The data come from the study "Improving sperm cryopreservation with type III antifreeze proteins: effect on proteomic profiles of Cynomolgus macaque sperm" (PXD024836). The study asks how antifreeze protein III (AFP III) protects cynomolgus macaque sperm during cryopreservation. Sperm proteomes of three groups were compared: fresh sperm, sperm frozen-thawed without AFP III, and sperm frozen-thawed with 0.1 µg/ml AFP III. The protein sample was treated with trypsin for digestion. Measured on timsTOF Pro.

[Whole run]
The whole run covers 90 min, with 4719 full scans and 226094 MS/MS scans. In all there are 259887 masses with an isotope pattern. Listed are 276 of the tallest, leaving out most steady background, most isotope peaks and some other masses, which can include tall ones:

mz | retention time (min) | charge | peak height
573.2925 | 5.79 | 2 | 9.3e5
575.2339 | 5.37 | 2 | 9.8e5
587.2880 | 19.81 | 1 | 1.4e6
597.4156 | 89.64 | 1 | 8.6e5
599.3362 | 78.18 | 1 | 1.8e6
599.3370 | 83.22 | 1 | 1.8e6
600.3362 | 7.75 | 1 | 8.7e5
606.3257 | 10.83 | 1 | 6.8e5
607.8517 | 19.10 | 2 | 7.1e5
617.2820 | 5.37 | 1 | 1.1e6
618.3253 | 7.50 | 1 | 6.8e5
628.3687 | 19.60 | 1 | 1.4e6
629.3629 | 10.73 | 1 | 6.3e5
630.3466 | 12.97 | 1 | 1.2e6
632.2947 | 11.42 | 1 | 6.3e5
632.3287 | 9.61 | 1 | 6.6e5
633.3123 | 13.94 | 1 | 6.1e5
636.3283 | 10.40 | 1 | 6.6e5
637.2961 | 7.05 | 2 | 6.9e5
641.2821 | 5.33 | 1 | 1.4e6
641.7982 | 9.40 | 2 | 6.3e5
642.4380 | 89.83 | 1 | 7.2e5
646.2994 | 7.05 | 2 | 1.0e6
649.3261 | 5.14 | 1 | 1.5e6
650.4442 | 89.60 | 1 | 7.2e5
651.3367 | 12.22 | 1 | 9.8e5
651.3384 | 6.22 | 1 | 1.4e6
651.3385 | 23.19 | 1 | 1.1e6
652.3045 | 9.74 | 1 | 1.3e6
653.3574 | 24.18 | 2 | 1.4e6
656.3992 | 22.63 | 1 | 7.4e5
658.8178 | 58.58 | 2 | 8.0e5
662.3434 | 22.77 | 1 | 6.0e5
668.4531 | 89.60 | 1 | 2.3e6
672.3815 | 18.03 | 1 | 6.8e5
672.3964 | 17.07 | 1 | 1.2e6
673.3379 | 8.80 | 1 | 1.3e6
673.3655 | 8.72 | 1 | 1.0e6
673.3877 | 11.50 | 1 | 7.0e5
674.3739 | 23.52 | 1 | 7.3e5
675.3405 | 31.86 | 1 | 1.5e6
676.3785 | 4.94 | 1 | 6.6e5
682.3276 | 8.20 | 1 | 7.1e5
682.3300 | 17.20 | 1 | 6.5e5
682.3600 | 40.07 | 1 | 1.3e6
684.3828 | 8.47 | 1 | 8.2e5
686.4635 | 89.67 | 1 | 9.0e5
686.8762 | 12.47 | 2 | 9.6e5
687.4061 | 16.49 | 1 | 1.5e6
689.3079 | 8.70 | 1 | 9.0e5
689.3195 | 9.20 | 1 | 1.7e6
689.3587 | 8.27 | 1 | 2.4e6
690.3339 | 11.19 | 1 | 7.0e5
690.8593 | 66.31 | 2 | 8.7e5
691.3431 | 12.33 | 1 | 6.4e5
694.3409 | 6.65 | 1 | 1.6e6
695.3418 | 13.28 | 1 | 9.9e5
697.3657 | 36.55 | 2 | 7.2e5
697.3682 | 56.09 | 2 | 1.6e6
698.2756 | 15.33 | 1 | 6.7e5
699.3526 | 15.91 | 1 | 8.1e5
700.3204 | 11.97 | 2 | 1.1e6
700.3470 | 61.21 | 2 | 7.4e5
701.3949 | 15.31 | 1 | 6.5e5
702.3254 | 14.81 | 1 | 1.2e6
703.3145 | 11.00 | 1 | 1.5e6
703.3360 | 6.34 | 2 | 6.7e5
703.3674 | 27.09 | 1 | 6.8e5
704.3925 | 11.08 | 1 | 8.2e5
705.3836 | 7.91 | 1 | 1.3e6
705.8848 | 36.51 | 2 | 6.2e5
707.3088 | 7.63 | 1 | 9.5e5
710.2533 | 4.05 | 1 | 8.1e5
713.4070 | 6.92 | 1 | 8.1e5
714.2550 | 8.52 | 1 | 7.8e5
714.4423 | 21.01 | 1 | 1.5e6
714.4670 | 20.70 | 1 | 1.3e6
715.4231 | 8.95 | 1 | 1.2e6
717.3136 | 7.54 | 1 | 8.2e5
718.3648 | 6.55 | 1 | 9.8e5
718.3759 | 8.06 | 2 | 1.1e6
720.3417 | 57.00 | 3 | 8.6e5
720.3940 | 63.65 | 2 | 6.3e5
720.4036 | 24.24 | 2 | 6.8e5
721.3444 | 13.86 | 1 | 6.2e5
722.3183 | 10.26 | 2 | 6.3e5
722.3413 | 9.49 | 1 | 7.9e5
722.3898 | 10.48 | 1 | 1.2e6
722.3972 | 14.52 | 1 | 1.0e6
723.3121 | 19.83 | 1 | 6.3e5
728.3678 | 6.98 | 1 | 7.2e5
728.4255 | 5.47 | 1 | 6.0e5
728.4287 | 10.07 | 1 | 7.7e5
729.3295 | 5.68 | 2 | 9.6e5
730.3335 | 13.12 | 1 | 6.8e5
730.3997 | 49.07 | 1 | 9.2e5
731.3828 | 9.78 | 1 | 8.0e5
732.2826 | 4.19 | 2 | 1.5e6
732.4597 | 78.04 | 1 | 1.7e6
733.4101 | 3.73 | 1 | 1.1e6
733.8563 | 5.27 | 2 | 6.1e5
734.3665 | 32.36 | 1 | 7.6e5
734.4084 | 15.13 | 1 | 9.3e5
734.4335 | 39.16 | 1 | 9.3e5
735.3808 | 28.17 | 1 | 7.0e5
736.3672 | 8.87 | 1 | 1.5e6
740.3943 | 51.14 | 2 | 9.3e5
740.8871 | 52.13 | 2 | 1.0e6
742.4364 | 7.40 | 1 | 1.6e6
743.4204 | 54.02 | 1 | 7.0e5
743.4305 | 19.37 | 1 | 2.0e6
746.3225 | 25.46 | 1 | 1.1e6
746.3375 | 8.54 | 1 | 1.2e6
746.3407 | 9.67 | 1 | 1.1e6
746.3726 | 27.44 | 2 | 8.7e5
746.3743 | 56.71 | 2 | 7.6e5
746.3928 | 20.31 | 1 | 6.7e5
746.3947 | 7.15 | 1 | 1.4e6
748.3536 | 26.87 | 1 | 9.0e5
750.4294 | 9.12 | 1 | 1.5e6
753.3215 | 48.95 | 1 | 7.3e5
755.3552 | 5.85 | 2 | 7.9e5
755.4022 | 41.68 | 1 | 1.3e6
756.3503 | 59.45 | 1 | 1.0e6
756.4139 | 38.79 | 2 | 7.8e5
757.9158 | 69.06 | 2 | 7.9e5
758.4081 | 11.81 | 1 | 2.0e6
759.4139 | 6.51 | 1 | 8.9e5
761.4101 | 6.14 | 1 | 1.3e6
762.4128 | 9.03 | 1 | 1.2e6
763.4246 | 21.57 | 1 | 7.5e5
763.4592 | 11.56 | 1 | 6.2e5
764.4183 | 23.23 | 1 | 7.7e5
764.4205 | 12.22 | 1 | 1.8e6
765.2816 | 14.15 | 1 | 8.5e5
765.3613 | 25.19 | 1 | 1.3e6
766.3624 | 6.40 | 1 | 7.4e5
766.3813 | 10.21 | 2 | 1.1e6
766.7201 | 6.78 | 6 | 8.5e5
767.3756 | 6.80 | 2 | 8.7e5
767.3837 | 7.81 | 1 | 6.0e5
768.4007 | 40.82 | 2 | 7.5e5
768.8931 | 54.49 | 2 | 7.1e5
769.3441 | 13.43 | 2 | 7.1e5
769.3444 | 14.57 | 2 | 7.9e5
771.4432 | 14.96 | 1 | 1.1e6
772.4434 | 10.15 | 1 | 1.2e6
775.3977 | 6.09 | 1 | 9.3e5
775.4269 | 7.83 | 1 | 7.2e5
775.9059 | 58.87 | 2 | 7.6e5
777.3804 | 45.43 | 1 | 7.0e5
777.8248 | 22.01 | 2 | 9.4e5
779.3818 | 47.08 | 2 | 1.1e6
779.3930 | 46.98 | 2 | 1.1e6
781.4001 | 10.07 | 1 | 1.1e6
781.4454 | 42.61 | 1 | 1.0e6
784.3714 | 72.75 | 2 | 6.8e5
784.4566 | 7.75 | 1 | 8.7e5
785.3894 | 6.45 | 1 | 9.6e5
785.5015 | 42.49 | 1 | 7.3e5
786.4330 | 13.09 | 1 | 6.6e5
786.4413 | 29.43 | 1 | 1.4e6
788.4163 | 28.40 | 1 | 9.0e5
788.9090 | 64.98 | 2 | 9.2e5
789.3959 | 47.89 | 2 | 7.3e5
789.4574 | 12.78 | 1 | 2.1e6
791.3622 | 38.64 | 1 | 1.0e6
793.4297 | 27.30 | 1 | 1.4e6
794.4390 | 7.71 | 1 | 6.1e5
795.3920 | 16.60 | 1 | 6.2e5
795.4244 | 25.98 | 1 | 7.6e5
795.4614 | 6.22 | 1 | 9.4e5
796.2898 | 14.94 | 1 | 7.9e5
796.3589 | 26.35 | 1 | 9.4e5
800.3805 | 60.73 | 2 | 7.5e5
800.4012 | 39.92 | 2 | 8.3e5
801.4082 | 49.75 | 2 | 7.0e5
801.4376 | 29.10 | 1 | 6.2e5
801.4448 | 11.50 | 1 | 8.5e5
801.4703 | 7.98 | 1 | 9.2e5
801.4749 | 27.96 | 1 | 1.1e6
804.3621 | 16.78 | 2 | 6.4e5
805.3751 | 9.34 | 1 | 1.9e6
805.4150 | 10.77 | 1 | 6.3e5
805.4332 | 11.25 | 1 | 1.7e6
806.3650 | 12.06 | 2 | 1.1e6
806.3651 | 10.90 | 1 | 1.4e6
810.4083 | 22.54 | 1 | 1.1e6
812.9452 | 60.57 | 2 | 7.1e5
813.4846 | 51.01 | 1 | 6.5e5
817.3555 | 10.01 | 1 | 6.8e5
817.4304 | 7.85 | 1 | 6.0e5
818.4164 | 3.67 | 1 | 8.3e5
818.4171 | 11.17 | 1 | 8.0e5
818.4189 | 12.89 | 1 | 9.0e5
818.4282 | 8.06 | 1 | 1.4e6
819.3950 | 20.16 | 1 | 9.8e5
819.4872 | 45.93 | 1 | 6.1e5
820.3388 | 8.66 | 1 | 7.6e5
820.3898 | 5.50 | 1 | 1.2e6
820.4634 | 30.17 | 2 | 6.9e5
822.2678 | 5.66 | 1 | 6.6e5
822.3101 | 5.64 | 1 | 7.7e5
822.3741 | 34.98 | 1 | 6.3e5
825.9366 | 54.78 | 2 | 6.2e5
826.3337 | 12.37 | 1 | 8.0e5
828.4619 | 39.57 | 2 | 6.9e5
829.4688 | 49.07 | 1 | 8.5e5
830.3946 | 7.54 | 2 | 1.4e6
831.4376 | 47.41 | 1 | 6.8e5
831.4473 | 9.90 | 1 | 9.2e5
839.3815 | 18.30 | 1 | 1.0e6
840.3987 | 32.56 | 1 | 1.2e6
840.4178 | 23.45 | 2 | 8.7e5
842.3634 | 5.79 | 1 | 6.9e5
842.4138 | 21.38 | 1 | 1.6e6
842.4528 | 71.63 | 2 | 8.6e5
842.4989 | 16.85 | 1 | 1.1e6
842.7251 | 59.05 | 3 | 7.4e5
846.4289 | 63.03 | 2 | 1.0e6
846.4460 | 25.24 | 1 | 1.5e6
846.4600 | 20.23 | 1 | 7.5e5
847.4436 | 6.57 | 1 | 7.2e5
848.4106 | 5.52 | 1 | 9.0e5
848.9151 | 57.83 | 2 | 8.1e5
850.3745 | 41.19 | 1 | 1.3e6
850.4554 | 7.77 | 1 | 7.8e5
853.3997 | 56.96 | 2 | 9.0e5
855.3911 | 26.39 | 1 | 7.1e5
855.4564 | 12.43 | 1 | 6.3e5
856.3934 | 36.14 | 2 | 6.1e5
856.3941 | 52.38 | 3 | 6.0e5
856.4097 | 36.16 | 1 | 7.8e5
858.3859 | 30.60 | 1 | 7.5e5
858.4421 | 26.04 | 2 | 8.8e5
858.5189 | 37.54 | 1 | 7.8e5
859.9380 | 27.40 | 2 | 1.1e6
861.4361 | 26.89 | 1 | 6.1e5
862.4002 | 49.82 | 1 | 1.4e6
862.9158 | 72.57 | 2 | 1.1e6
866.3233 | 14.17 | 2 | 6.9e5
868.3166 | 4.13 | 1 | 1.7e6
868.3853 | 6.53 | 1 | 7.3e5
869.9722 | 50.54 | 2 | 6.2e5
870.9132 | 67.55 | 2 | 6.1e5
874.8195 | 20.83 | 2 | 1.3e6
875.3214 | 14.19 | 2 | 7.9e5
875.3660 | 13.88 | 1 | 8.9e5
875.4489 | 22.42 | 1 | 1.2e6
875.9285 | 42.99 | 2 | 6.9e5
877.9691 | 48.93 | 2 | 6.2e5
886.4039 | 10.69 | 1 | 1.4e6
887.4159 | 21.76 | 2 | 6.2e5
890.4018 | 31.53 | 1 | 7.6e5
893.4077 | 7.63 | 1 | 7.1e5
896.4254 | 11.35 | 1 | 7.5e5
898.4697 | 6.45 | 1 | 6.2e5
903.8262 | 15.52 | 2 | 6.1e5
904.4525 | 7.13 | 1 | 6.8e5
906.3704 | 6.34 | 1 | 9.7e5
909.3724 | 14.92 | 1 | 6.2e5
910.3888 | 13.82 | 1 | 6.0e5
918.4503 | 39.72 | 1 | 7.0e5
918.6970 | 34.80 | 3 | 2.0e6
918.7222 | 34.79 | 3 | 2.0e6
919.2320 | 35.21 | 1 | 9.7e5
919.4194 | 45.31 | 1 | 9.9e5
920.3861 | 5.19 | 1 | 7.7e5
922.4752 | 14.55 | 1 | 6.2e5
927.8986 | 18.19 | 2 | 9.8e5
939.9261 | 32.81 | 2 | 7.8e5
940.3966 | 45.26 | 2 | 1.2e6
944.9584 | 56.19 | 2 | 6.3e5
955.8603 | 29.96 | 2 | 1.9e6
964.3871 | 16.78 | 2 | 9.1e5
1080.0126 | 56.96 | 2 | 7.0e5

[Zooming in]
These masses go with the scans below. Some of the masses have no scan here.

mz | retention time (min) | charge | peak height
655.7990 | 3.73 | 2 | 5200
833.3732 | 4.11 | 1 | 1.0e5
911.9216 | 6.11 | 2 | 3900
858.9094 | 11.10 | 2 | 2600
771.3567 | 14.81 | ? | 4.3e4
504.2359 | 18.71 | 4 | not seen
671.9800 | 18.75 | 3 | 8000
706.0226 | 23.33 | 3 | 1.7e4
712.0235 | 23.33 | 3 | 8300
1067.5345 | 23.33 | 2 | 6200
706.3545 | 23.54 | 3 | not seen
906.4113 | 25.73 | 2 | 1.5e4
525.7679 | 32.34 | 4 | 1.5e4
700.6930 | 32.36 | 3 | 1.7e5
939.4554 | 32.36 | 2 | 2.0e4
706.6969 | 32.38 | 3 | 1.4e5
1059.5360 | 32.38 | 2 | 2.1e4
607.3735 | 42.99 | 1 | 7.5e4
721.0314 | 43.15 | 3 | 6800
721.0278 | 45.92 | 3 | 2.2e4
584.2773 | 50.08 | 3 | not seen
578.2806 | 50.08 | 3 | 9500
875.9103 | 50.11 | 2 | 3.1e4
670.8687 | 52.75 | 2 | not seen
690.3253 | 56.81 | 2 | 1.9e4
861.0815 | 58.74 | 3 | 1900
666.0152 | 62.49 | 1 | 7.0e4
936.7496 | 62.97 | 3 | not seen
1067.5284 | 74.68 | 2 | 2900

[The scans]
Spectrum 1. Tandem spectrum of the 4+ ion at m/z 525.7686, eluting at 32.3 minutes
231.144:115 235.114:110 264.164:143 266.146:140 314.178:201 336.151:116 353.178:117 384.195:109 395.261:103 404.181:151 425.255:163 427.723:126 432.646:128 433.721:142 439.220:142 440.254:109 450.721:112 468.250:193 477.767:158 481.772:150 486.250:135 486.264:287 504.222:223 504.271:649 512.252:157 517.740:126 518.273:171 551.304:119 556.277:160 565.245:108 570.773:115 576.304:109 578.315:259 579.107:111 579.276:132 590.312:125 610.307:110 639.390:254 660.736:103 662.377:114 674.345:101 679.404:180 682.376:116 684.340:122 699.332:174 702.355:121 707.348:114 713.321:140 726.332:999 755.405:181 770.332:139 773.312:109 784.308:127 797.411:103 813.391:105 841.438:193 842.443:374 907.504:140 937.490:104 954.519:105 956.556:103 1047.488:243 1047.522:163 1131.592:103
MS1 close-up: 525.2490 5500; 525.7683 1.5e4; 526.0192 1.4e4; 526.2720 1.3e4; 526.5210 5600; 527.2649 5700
Proposed sequence: ELKPTKPMQFLGD(-18.01)EETVR, outside chance, 15%; ELKPTKPMQFLGDEET(-18.01)VR, outside chance, 10%; ELKPTKPMQFLGDE(-18.01)ETVR, outside chance, 10%; ELKPTKPMQFLGDEE(-18.01)TVR, outside chance, 5%; anything else, uncertain, 60%
Same sequence; the site is what is uncertain.
Peak labels under the best match:
450.72 → y8^2
486.26 → y4-H2O
504.27 → y4
579.28 → y10-H2O^2
679.40 → b6-H2O
713.32 → y6-NH3
770.33 → y7-NH3
907.50 → b8-H2O
1047.52 → y9

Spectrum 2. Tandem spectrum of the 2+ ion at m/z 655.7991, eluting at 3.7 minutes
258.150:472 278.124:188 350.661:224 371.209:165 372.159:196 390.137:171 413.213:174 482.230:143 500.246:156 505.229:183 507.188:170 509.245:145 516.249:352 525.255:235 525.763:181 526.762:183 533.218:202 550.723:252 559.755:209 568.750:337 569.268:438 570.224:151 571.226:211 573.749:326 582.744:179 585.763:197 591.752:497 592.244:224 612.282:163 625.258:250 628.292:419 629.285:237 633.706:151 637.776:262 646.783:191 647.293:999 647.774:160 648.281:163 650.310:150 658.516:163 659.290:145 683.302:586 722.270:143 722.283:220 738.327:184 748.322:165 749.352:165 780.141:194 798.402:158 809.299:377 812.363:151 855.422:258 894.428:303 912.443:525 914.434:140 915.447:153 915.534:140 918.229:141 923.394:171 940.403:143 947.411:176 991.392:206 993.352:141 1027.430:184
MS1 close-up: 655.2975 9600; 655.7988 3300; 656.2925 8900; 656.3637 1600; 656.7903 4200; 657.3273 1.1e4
Proposed sequence: SSSHGNIQESHK, secure, 99%
Peak labels:
482.23 → y4-H2O
500.25 → y4
516.25 → y9-H2O^2
525.26 → y9^2
559.76 → y10-H2O^2
570.22 → b6
573.75 → b11-H2O^2
582.74 → b11^2
612.28 → y11^2
628.29 → y5
646.78 → p-H2O^2
647.29 → p-NH3^2
683.30 → b7
855.42 → y7
894.43 → y8-H2O
912.44 → y8
940.40 → b9
1027.43 → b10

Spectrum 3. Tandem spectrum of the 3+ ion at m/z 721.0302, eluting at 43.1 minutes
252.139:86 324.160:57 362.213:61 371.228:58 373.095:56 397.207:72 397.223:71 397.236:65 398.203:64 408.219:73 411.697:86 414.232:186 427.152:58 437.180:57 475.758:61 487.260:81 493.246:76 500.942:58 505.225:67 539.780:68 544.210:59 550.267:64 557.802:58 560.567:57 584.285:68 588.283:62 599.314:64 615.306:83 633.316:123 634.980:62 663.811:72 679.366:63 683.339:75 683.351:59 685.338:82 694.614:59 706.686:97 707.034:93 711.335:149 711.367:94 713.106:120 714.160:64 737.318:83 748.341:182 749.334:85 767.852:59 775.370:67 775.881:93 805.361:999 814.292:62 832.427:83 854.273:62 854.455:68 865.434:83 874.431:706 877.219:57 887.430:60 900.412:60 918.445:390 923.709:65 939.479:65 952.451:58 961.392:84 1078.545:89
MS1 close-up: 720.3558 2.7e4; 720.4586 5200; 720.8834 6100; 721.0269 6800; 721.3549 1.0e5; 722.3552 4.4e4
Proposed sequence: ELK(+43.01)PTKPMQFLGDEETVR, outside chance, 30%; (+43.01)-ELKPTKPMQFLGDEETVR, outside chance, 5%; anything else, favoured, 65%
Same sequence; the site is what is uncertain.
Peak labels under the best match:
397.21 → b3-NH3
414.23 → b3
475.76 → b8-H2O^2
539.78 → b9-H2O^2
588.28 → y10-H2O^2
615.31 → y5-H2O
633.32 → y5
683.35 → PTKPMQ internal
711.34 → y12^2
748.34 → y6
805.36 → y7
865.43 → y15-H2O^2
874.43 → y15^2
918.45 → y8

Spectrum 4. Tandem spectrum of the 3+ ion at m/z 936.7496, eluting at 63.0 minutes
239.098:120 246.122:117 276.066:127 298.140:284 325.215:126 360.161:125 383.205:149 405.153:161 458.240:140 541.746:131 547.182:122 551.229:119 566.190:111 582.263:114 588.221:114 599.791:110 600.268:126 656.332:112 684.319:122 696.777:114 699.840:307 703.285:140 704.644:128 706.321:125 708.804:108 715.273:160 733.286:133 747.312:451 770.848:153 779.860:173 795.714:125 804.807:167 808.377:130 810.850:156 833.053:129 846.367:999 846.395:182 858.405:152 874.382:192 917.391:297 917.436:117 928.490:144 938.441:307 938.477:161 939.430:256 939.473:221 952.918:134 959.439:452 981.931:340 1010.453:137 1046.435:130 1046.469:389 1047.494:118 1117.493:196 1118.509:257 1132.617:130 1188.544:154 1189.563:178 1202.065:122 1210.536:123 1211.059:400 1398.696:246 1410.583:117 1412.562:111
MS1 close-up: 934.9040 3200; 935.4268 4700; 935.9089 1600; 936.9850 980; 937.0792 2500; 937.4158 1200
Proposed sequence: DC(+57.02)LPNFVTTDSC(+57.02)PLAASTC(+57.02)YSSTLK, probable, 90%
Peak labels:
276.07 → b2
458.24 → PNFV internal
699.84 → y13^2
747.31 → b6
770.85 → y14-H2O^2
779.86 → y14^2
846.40 → b7
858.41 → y7
959.44 → y8
981.93 → y18^2
1046.47 → y9
1117.49 → y10
1188.54 → y11
1202.07 → y22-NH3^2
1210.54 → y22^2
1398.70 → y13
1410.58 → b12

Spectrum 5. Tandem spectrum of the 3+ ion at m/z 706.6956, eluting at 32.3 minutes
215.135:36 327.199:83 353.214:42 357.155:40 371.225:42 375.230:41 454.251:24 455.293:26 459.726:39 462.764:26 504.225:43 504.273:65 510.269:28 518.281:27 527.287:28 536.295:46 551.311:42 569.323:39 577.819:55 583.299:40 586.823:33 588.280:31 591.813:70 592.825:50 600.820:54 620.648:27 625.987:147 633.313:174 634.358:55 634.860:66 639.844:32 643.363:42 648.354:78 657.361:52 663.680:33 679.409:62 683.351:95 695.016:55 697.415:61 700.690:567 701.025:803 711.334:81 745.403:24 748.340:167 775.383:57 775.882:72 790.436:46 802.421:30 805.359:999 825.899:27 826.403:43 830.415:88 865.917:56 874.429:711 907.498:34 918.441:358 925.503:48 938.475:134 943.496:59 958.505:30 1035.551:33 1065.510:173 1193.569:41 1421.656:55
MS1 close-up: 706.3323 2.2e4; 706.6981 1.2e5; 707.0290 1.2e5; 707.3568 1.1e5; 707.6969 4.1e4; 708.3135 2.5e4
Proposed sequence: ELKPTKPMQFLGDEETVR, secure, 99%
Peak labels:
215.14 → a2
327.20 → KPT internal
353.21 → b3-H2O
357.16 → PMQ internal
371.23 → b3
375.23 → y3
454.25 → b8-H2O^2
455.29 → KPTK internal
459.73 → y8^2
504.23 → PMQF internal
504.27 → y4
518.28 → b9-H2O^2
527.29 → b9^2
551.31 → b5-H2O
569.32 → b5
588.28 → y10-H2O^2
591.81 → b10-H2O^2
600.82 → b10^2
625.99 → y16^3
633.31 → y5
648.35 → b11-H2O^2
657.36 → b11^2
663.68 → y17^3
679.41 → b6-H2O
683.35 → PTKPMQ internal
697.42 → b6
700.69 → p-H2O^3
701.03 → p-NH3^3
711.33 → y12^2
748.34 → y6
775.38 → y13^2
775.88 → y13^2+i
805.36 → y7
825.90 → y14^2
826.40 → y14^2+i
865.92 → y15-NH3^2
874.43 → y15^2
907.50 → b8-H2O
918.44 → y8
925.50 → b8
938.48 → y16^2
1035.55 → b9-H2O
1065.51 → y9
1193.57 → y10
1421.66 → y12

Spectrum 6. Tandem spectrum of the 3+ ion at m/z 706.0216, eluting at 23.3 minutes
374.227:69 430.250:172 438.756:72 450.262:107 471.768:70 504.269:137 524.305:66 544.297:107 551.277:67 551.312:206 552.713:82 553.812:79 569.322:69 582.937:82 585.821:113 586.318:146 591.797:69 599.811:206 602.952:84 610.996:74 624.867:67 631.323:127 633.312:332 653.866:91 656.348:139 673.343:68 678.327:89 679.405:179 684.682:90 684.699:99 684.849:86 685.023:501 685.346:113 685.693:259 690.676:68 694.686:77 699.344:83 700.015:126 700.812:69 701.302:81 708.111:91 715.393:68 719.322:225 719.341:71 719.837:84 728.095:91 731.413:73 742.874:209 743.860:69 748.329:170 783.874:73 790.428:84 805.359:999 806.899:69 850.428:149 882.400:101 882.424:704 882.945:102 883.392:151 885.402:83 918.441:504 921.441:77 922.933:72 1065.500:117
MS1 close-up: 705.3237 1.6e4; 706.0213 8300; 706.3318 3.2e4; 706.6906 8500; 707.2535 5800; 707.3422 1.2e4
Proposed sequence: (-18.01)-ELKPTKPM(+15.99)QFLGDEETVR, outside chance, 35%; anything else, favoured, 65%
Peak labels:
450.26 → b4
504.27 → y4
551.31 → b5
599.81 → b10^2
633.31 → y5
656.35 → b11^2
679.41 → b6
699.34 → PTKPM(+15.99)Q internal
700.02 → p-H2O^3
719.32 → y12^2
805.36 → y7
806.90 → b14^2
850.43 → y15-CH4SO^2
882.42 → y15^2
918.44 → y8
1065.50 → y9

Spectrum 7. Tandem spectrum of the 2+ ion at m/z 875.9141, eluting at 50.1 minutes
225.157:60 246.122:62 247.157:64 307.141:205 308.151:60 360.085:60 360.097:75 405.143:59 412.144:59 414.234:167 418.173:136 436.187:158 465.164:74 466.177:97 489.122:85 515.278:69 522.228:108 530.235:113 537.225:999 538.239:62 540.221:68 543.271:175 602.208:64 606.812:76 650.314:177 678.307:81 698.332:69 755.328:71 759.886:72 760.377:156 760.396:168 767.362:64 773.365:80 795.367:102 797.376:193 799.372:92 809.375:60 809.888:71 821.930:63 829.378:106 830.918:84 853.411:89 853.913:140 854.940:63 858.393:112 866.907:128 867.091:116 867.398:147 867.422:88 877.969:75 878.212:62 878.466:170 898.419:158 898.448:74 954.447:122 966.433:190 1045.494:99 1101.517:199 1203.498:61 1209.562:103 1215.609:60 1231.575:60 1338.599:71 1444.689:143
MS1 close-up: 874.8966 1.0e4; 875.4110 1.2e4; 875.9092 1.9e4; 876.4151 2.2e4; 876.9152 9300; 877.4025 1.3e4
Proposed sequence: KIGDEYFTFITEC(+57.02)K, secure, 99%
Peak labels:
225.16 → b2-NH3
307.14 → y2
414.23 → b4
418.17 → y3-H2O
436.19 → y3
515.28 → a5
537.23 → y4
543.27 → b5
650.31 → y5
755.33 → y12^2
797.38 → y6
853.41 → b7
866.91 → p-H2O^2
867.40 → p-NH3^2
898.45 → y7
954.45 → b8
1045.49 → y8
1101.52 → b9
1444.69 → b12

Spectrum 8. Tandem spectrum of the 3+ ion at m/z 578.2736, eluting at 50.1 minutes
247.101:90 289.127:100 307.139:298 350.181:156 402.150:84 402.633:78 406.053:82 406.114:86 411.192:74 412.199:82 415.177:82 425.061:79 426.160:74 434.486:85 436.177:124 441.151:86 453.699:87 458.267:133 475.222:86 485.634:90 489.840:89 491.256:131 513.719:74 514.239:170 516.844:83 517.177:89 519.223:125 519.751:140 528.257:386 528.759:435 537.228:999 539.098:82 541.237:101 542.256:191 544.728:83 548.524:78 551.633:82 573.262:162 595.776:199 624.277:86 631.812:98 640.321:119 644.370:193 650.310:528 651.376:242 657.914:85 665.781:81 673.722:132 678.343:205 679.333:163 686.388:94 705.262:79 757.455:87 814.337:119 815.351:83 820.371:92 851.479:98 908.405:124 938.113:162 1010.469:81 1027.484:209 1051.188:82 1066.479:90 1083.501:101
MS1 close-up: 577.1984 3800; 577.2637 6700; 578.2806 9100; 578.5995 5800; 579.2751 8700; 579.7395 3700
Proposed sequence: KIGDEYFT(-18.01)FITEC(+57.02)K, outside chance, 35%; anything else, favoured, 65%
Peak labels:
307.14 → y2
415.18 → IGDE internal
436.18 → y3
514.24 → y8^2
519.22 → y4-H2O
537.23 → y4
541.24 → YFT(-18.01)F internal
542.26 → b9^2
595.78 → y9^2
640.32 → b11-H2O^2
650.31 → y5
1027.48 → y8
1066.48 → b9-NH3
1083.50 → b9

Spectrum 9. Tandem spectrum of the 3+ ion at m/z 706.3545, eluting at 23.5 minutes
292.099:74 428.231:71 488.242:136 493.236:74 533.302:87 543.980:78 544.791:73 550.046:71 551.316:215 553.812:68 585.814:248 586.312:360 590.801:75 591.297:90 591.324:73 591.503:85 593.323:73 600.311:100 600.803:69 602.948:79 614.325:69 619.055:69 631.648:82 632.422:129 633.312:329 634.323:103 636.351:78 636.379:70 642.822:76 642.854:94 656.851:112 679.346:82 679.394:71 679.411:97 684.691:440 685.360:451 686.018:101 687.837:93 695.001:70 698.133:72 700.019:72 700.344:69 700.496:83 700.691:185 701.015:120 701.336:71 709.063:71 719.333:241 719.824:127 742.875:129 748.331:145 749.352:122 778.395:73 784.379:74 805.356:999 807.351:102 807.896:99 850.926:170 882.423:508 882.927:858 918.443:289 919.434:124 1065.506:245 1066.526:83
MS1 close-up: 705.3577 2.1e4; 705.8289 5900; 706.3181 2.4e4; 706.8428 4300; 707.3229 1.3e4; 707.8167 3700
Proposed sequence: unidentified

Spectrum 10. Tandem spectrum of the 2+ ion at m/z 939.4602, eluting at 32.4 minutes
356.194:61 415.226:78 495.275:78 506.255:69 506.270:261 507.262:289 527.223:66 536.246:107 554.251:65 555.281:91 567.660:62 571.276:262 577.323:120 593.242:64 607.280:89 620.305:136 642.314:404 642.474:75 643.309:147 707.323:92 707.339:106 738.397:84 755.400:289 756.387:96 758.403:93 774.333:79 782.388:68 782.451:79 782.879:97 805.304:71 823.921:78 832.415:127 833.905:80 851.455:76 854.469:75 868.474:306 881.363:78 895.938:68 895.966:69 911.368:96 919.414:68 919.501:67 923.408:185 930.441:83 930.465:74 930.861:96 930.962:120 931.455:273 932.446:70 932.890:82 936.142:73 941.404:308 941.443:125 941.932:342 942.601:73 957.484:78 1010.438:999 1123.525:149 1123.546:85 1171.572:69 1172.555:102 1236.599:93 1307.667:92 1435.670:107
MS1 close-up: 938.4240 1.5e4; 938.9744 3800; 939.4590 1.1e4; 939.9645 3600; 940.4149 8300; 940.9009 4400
Proposed sequence: SQVQQALLSDTSNPAYR, secure, 99%
Peak labels:
506.27 → y4
554.25 → b5-NH3
571.28 → b5
620.31 → y5
642.31 → b6
707.34 → y6
755.40 → b7
782.39 → y14^2
851.46 → b8-NH3
868.47 → b8
895.97 → y16^2
923.41 → y8
930.47 → p-H2O^2
930.96 → p-NH3^2
1010.44 → y9
1123.55 → y10
1171.57 → b11
1236.60 → y11
1307.67 → y12

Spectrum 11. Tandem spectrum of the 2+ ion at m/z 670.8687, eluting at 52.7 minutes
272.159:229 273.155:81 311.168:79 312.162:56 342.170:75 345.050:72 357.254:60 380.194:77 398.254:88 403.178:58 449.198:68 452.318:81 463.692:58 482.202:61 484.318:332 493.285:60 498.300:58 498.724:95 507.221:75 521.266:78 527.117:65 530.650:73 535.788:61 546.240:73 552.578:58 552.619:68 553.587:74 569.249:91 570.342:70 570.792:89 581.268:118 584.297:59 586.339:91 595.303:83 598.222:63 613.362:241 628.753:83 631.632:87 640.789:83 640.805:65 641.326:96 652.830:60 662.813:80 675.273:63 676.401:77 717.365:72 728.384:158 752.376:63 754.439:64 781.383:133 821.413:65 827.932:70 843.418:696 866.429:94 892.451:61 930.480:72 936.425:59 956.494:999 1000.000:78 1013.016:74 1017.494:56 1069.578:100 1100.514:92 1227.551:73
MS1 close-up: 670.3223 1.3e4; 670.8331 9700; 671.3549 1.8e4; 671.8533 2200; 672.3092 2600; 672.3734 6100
Proposed sequence: SLAILDDEPVIR, secure, 99%
Peak labels:
272.16 → b3
484.32 → y4
613.36 → b6
728.38 → b7
843.42 → y7
956.49 → y8
1069.58 → y9

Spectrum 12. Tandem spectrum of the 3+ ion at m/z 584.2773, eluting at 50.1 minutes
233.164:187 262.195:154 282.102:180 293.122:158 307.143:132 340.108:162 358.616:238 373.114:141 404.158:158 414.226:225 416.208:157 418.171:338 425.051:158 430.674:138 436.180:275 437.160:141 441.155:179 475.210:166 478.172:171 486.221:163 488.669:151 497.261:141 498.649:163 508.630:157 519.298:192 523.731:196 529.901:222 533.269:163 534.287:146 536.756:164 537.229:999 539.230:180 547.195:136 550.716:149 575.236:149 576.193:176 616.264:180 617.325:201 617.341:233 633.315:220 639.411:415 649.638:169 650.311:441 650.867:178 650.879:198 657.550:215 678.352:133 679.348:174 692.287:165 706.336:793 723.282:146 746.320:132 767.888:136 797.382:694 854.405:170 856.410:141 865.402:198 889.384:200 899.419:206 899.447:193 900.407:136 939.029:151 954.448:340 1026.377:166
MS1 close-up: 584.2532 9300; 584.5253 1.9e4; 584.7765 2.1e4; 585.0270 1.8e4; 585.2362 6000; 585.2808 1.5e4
Same neutral mass as scan 7, in a different charge state and at about the same time. Recurring here: scan 7's b4, b8, y2, y3, y4, y5 and y6.
Proposed sequence: KIGDEYFTFITEC(+57.02)K, probable, 90%
Peak labels:
307.14 → y2
414.23 → b4
418.17 → y3-H2O
436.18 → y3
537.23 → y4
650.31 → y5
706.34 → b6
746.32 → y12-H2O^2
797.38 → y6
954.45 → b8

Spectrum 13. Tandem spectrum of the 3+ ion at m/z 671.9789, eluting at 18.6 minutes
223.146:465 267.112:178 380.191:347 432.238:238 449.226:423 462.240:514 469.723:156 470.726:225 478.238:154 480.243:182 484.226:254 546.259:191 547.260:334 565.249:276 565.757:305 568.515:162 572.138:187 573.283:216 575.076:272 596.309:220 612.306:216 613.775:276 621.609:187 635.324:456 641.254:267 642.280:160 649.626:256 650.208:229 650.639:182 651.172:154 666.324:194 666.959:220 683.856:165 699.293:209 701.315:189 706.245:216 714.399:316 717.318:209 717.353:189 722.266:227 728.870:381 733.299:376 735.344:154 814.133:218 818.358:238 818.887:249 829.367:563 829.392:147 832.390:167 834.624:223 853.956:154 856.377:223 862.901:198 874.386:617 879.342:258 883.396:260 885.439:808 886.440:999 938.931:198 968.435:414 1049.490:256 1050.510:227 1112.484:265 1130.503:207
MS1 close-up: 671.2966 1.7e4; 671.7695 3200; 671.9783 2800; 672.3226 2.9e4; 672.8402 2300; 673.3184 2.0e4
Proposed sequence: HLQTYGEHYPLEHFDK, uncertain, 55%; HLQTYGEHYPLDHFEK, outside chance, 25%; anything else, outside chance, 20%
More than one peptide fits the precursor and some of the fragments.
Peak labels under the best match:
462.24 → b4-H2O
480.24 → b4
546.26 → y4
565.25 → b9^2
613.78 → b10^2
818.36 → y13^2
829.37 → b7
885.44 → y7
938.93 → y15^2

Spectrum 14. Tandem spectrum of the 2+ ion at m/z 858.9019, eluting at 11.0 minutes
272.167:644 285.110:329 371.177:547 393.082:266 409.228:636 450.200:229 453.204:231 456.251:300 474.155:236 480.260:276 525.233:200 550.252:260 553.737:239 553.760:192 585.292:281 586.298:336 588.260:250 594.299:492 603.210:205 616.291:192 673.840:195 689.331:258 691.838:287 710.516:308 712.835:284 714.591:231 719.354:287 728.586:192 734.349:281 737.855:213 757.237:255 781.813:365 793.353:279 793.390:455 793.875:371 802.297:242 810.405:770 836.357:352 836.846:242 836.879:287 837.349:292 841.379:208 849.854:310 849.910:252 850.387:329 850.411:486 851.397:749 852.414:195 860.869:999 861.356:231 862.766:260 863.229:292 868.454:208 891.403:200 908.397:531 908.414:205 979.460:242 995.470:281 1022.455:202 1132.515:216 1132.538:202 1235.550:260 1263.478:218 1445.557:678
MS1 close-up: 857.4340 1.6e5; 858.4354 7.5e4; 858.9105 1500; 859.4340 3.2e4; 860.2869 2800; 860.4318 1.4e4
Proposed sequence: NQQITHAN(+0.98)NTVSNFK, uncertain, 45%; NQQITHANN(+0.98)TVSNFK, outside chance, 10%; anything else, uncertain, 45%
Same sequence; the site is what is uncertain.
Peak labels under the best match:
553.74 → b10-NH3^2
585.29 → b5
673.84 → y12^2
737.86 → y13^2
793.39 → b7
849.91 → p-H2O^2
850.41 → p-NH3^2
891.40 → b8-NH3
908.41 → b8
995.47 → y9
1022.46 → b9
1132.54 → y10

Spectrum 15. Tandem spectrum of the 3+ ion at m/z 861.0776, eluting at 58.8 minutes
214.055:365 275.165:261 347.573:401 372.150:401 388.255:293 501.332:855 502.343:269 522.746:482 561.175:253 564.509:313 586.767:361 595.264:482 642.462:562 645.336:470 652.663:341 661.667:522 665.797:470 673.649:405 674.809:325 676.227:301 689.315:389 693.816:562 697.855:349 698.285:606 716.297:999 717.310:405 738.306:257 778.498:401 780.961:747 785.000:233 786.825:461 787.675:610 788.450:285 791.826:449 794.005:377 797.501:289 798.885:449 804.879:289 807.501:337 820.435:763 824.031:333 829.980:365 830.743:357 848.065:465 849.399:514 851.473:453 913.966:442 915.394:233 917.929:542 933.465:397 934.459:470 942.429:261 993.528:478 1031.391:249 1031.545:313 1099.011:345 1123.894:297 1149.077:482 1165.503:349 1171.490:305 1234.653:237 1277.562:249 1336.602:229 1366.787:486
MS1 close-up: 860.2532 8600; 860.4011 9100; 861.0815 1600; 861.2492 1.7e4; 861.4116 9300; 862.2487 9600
Proposed sequence: EKEDDVPQFTSAGENFDK(+43.01)LLAGK, outside chance, 15%; EKEDDVPQFTSAGENFDK(+43.01)LIAGK, outside chance, 15%; anything else, favoured, 70%
I/L variants: identical fragment masses.
Peak labels under the best match:
275.17 → y3
372.15 → AGEN internal
388.26 → y4
501.33 → y5
586.77 → b10-NH3^2
595.26 → b10^2
665.80 → b12-NH3^2
693.82 → b13-H2O^2
698.29 → b6-H2O
716.30 → b6
933.47 → y17^2
1031.55 → y9-NH3
1171.49 → b10-H2O
1234.65 → y11

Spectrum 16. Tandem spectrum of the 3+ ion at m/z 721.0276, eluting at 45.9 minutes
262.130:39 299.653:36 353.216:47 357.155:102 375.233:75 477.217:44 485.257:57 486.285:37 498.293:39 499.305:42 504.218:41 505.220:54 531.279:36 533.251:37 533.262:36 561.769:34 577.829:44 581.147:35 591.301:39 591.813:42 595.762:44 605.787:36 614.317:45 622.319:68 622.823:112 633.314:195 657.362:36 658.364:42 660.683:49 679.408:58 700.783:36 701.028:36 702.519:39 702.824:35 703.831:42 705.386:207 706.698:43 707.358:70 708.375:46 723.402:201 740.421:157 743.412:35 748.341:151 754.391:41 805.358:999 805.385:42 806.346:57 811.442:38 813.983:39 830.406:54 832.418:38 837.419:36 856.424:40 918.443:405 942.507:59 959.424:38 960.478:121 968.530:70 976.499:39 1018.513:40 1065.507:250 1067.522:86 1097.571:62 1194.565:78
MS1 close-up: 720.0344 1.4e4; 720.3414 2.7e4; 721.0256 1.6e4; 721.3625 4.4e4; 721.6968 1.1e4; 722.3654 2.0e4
Proposed sequence: ELKPTK(+43.01)PMQFLGDEETVR, uncertain, 40%; anything else, uncertain, 60%
Peak labels:
353.22 → b3-H2O
357.16 → PMQ internal
375.23 → y3
533.26 → y9^2
622.32 → b10^2
633.31 → y5
702.82 → y12-NH3^2
723.40 → b6-NH3
740.42 → b6
748.34 → y6
805.36 → y7
918.44 → y8
968.53 → b8
1065.51 → y9

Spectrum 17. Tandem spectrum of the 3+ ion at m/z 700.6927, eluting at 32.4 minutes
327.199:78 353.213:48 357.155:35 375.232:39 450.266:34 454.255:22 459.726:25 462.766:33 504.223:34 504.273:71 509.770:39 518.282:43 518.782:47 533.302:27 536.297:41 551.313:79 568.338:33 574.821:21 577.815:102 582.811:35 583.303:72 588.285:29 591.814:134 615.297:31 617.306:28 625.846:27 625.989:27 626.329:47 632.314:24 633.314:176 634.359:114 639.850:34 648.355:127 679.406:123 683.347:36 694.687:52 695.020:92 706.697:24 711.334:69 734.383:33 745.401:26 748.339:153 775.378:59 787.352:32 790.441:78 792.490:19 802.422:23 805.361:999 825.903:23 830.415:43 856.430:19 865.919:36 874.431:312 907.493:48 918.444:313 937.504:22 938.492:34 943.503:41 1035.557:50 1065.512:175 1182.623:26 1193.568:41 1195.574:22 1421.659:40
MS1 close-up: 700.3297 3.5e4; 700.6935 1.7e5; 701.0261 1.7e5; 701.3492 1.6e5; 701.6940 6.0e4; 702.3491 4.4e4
Against scan 5, this peptide measures about 18.01 Da lighter. Shared peaks include scan 5's y9, y10, y12, y12^2, y13^2, y14^2, y15^2 and y16^3. Moved by the same mass, divided by the ion's charge: scan 5's b3 to 353.21, b5 to 551.31, b6 to 679.41, b8 to 907.49, b9^2 to 518.28.
Proposed sequence: (-18.01)-ELKPTKPMQFLGDEETVR, favoured, 70%; anything else, outside chance, 30%
Peak labels:
327.20 → KPT internal
353.21 → b3
357.16 → PMQ internal
375.23 → y3
450.27 → b4
454.26 → b8^2
459.73 → y8^2
504.22 → PMQF internal
504.27 → y4
509.77 → b9-NH3^2
518.28 → b9^2
518.78 → b9^2+i
533.30 → b5-H2O
551.31 → b5
582.81 → b10-H2O^2
583.30 → b10-NH3^2
588.29 → y10-H2O^2
591.81 → b10^2
617.31 → PMQFL internal
625.99 → y16^3
626.33 → y16^3+i
633.31 → y5
648.36 → b11^2
679.41 → b6
683.35 → PTKPMQ internal
694.69 → p-H2O^3
695.02 → p-NH3^3
711.33 → y12^2
734.38 → b13^2
748.34 → y6
775.38 → y13^2
787.35 → y7-H2O
805.36 → y7
825.90 → y14^2
865.92 → y15-NH3^2
874.43 → y15^2
907.49 → b8
918.44 → y8
1035.56 → b9
1065.51 → y9
1182.62 → b10
1193.57 → y10
1421.66 → y12

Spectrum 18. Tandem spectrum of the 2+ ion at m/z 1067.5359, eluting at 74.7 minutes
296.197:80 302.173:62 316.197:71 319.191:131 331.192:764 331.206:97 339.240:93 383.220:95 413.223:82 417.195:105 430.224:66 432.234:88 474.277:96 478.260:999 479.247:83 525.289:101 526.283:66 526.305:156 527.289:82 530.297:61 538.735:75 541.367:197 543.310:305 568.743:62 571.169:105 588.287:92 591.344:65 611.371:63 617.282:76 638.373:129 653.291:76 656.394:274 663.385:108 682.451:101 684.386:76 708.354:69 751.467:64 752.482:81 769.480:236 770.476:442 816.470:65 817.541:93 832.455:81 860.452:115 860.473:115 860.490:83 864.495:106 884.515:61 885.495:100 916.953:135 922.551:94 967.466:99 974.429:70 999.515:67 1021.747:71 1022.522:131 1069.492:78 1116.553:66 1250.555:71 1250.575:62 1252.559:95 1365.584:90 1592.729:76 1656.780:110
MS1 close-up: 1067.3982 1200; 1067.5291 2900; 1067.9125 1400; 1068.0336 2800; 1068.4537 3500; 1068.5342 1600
Proposed sequence: SLTQLLLDDDC(+57.02)PTAIFPSK, secure, 99%
Peak labels:
302.17 → b3
331.19 → y3
430.22 → b4
478.26 → y4
526.28 → b5-NH3
530.30 → PTAIF internal
543.31 → b5
591.34 → y5
617.28 → y11-NH3^2
638.37 → b6-H2O
656.39 → b6
751.47 → b7-H2O
769.48 → b7
860.49 → y8
884.52 → b8
916.95 → y16^2
967.47 → y17^2
999.52 → b9
1250.58 → y11
1365.58 → y12
1656.78 → b15

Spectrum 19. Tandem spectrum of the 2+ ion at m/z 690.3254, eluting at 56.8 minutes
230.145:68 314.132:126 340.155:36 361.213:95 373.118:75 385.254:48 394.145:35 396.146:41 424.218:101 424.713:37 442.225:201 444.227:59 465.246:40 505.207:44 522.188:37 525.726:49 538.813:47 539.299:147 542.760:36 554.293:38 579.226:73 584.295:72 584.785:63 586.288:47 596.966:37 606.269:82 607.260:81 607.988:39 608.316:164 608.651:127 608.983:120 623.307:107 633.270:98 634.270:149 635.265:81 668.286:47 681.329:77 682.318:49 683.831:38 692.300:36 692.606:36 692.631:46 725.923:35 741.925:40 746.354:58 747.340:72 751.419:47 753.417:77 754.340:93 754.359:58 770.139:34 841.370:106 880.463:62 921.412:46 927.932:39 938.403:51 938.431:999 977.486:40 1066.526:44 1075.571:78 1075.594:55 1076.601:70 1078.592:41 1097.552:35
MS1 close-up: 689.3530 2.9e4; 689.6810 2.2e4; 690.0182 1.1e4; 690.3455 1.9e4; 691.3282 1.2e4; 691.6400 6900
Proposed sequence: PDTKPSMFDVSR, secure, 99%
Peak labels:
314.13 → b3
361.21 → y3
424.22 → b4-H2O
442.23 → b4
584.30 → y10^2
623.31 → y5
681.33 → p-H2O^2
754.36 → y6
841.37 → y7
921.41 → y8-NH3
938.43 → y8
1066.53 → y9

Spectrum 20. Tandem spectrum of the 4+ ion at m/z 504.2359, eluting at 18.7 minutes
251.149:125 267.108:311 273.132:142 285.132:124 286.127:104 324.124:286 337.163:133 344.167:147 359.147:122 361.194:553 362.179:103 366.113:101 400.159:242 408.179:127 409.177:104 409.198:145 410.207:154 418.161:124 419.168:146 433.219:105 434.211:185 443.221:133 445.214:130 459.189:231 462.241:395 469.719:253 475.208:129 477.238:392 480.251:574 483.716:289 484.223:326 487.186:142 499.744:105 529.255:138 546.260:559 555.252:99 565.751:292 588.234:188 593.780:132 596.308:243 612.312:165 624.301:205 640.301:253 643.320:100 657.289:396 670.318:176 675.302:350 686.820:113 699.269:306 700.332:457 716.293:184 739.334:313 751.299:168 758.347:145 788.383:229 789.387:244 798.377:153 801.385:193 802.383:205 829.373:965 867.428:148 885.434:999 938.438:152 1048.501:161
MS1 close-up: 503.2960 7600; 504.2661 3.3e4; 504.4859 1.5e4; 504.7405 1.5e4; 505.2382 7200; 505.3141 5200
Proposed sequence: HLQTYGEHYPLEHFDK, secure, 99%
Peak labels:
251.15 → b2
267.11 → EH internal
285.13 → HF internal
324.12 → GEH internal
361.19 → b3-H2O
362.18 → b3-NH3
400.16 → HFD internal
434.21 → y7-H2O^2
443.22 → y7^2
462.24 → b4-H2O
475.21 → b8-NH3^2
477.24 → PLEH internal
480.25 → b4
483.72 → b8^2
487.19 → YGEH internal
546.26 → y4
657.29 → y5-H2O
670.32 → b11^2
675.30 → y5
700.33 → b6
739.33 → PLEHFD internal
788.38 → y6
801.39 → a7
829.37 → b7
867.43 → y7-H2O
885.43 → y7
1048.50 → y8

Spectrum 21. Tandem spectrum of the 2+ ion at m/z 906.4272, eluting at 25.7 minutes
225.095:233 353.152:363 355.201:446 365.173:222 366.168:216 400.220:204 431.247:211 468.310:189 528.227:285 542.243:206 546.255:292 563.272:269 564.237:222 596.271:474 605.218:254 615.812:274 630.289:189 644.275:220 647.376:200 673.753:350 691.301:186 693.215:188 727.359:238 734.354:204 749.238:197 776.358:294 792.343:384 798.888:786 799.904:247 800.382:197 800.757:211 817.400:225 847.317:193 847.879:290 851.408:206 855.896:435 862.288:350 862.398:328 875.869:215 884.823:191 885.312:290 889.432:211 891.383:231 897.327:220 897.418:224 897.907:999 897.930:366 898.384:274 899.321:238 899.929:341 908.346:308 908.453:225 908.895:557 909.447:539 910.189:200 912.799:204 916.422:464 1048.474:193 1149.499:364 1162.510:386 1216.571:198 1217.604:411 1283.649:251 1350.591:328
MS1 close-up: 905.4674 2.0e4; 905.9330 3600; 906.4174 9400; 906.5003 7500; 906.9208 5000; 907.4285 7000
Proposed sequence: SQHSGVDIC(+57.02)INNAGLAR, outside chance, 30%; anything else, favoured, 70%
Peak labels:
353.15 → b3
596.27 → b6
798.89 → y15^2
897.93 → p-NH3^2

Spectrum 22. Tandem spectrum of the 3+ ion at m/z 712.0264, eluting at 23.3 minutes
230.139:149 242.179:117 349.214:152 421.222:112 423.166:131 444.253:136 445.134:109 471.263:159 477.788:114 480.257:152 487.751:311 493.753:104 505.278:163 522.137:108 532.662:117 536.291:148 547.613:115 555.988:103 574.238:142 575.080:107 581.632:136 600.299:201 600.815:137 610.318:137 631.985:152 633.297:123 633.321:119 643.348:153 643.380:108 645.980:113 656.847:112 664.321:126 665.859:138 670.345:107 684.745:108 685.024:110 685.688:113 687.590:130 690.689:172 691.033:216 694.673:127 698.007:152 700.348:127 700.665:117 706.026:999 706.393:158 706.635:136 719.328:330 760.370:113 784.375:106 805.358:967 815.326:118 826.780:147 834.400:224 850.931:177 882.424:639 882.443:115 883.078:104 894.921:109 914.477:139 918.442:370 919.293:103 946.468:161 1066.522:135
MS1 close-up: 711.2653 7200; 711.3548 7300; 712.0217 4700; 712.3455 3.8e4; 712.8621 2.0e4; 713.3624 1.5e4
Compared with scan 5, this peptide measures about 15.99 Da heavier. The peaks in common include that scan's y5, y7 and y8. Shifted by that mass, divided by the ion's charge: scan 5's y12^2 to 719.33, y15^2 to 882.44, y16^2 to 946.47.
Proposed sequence: ELKPTKPM(+15.99)QFLGDEETVR, probable, 90%
Peak labels:
349.21 → b6^2
423.17 → M(+15.99)QF internal
471.26 → b8^2
600.30 → b10-NH3^2
633.30 → PM(+15.99)QFL internal
633.32 → y5
656.85 → b11-NH3^2
706.03 → p-H2O^3
719.33 → y12^2
805.36 → y7
882.44 → y15^2
914.48 → y16-CH4SO^2
918.44 → y8
946.47 → y16^2

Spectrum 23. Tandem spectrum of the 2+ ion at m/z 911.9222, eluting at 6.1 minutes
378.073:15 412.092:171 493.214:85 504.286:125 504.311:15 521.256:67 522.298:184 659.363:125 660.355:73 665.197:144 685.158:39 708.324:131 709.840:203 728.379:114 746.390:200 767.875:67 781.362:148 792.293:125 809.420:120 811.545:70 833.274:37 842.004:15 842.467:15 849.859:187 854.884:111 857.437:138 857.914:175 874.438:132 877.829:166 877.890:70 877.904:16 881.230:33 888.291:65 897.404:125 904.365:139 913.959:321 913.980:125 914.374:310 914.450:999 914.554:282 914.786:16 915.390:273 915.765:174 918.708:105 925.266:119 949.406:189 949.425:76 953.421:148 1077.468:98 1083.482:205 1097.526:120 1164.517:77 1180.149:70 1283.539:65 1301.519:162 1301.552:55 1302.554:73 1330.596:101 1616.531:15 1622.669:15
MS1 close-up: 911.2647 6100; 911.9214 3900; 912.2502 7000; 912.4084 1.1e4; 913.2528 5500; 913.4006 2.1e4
Proposed sequence: LGTHLHSQPSC(+57.02)SQQSR, probable, 85%; anything else, outside chance, 15%
Peak labels:
504.29 → b5-H2O
521.26 → b10-NH3^2
522.30 → b5
659.36 → b6
708.32 → b13-H2O^2
728.38 → b7-H2O
746.39 → b7
781.36 → b14^2
857.44 → b8-NH3
874.44 → b8
949.43 → y8
1077.47 → y9
1164.52 → y10
1283.54 → y11-H2O
1301.55 → y11
1302.55 → y11+i

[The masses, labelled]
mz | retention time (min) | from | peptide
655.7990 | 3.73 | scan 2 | SSSHGNIQESHK
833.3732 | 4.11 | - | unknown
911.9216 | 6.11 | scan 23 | LGTHLHSQPSC(+57.02)SQQSR
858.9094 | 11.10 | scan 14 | NQQITHAN(+0.98)NTVSNFK (only a guess)
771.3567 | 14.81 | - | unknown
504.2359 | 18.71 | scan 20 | HLQTYGEHYPLEHFDK
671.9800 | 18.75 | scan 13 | HLQTYGEHYPLEHFDK (uncertain)
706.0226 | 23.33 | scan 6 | (-18.01)-ELKPTKPM(+15.99)QFLGDEETVR (only a guess)
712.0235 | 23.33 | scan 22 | ELKPTKPM(+15.99)QFLGDEETVR
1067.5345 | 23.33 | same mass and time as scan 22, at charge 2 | ELKPTKPM(+15.99)QFLGDEETVR
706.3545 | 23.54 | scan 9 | unknown
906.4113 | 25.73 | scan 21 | SQHSGVDIC(+57.02)INNAGLAR (only a guess)
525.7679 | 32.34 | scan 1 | ELKPTKPMQFLGD(-18.01)EETVR (only a guess)
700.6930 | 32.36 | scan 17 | (-18.01)-ELKPTKPMQFLGDEETVR (uncertain)
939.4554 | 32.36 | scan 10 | SQVQQALLSDTSNPAYR
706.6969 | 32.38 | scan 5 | ELKPTKPMQFLGDEETVR
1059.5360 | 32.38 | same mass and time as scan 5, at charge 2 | ELKPTKPMQFLGDEETVR
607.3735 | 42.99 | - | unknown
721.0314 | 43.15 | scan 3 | ELK(+43.01)PTKPMQFLGDEETVR (only a guess)
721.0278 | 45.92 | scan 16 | ELKPTK(+43.01)PMQFLGDEETVR (only a guess)
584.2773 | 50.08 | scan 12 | KIGDEYFTFITEC(+57.02)K
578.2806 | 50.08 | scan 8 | KIGDEYFT(-18.01)FITEC(+57.02)K (only a guess)
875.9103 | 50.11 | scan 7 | KIGDEYFTFITEC(+57.02)K
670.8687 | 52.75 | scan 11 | SLAILDDEPVIR
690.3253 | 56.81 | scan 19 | PDTKPSMFDVSR
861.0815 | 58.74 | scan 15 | EKEDDVPQFTSAGENFDK(+43.01)LLAGK (only a guess)
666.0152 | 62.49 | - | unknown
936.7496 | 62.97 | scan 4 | DC(+57.02)LPNFVTTDSC(+57.02)PLAASTC(+57.02)YSSTLK
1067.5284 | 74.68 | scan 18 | SLTQLLLDDDC(+57.02)PTAIFPSK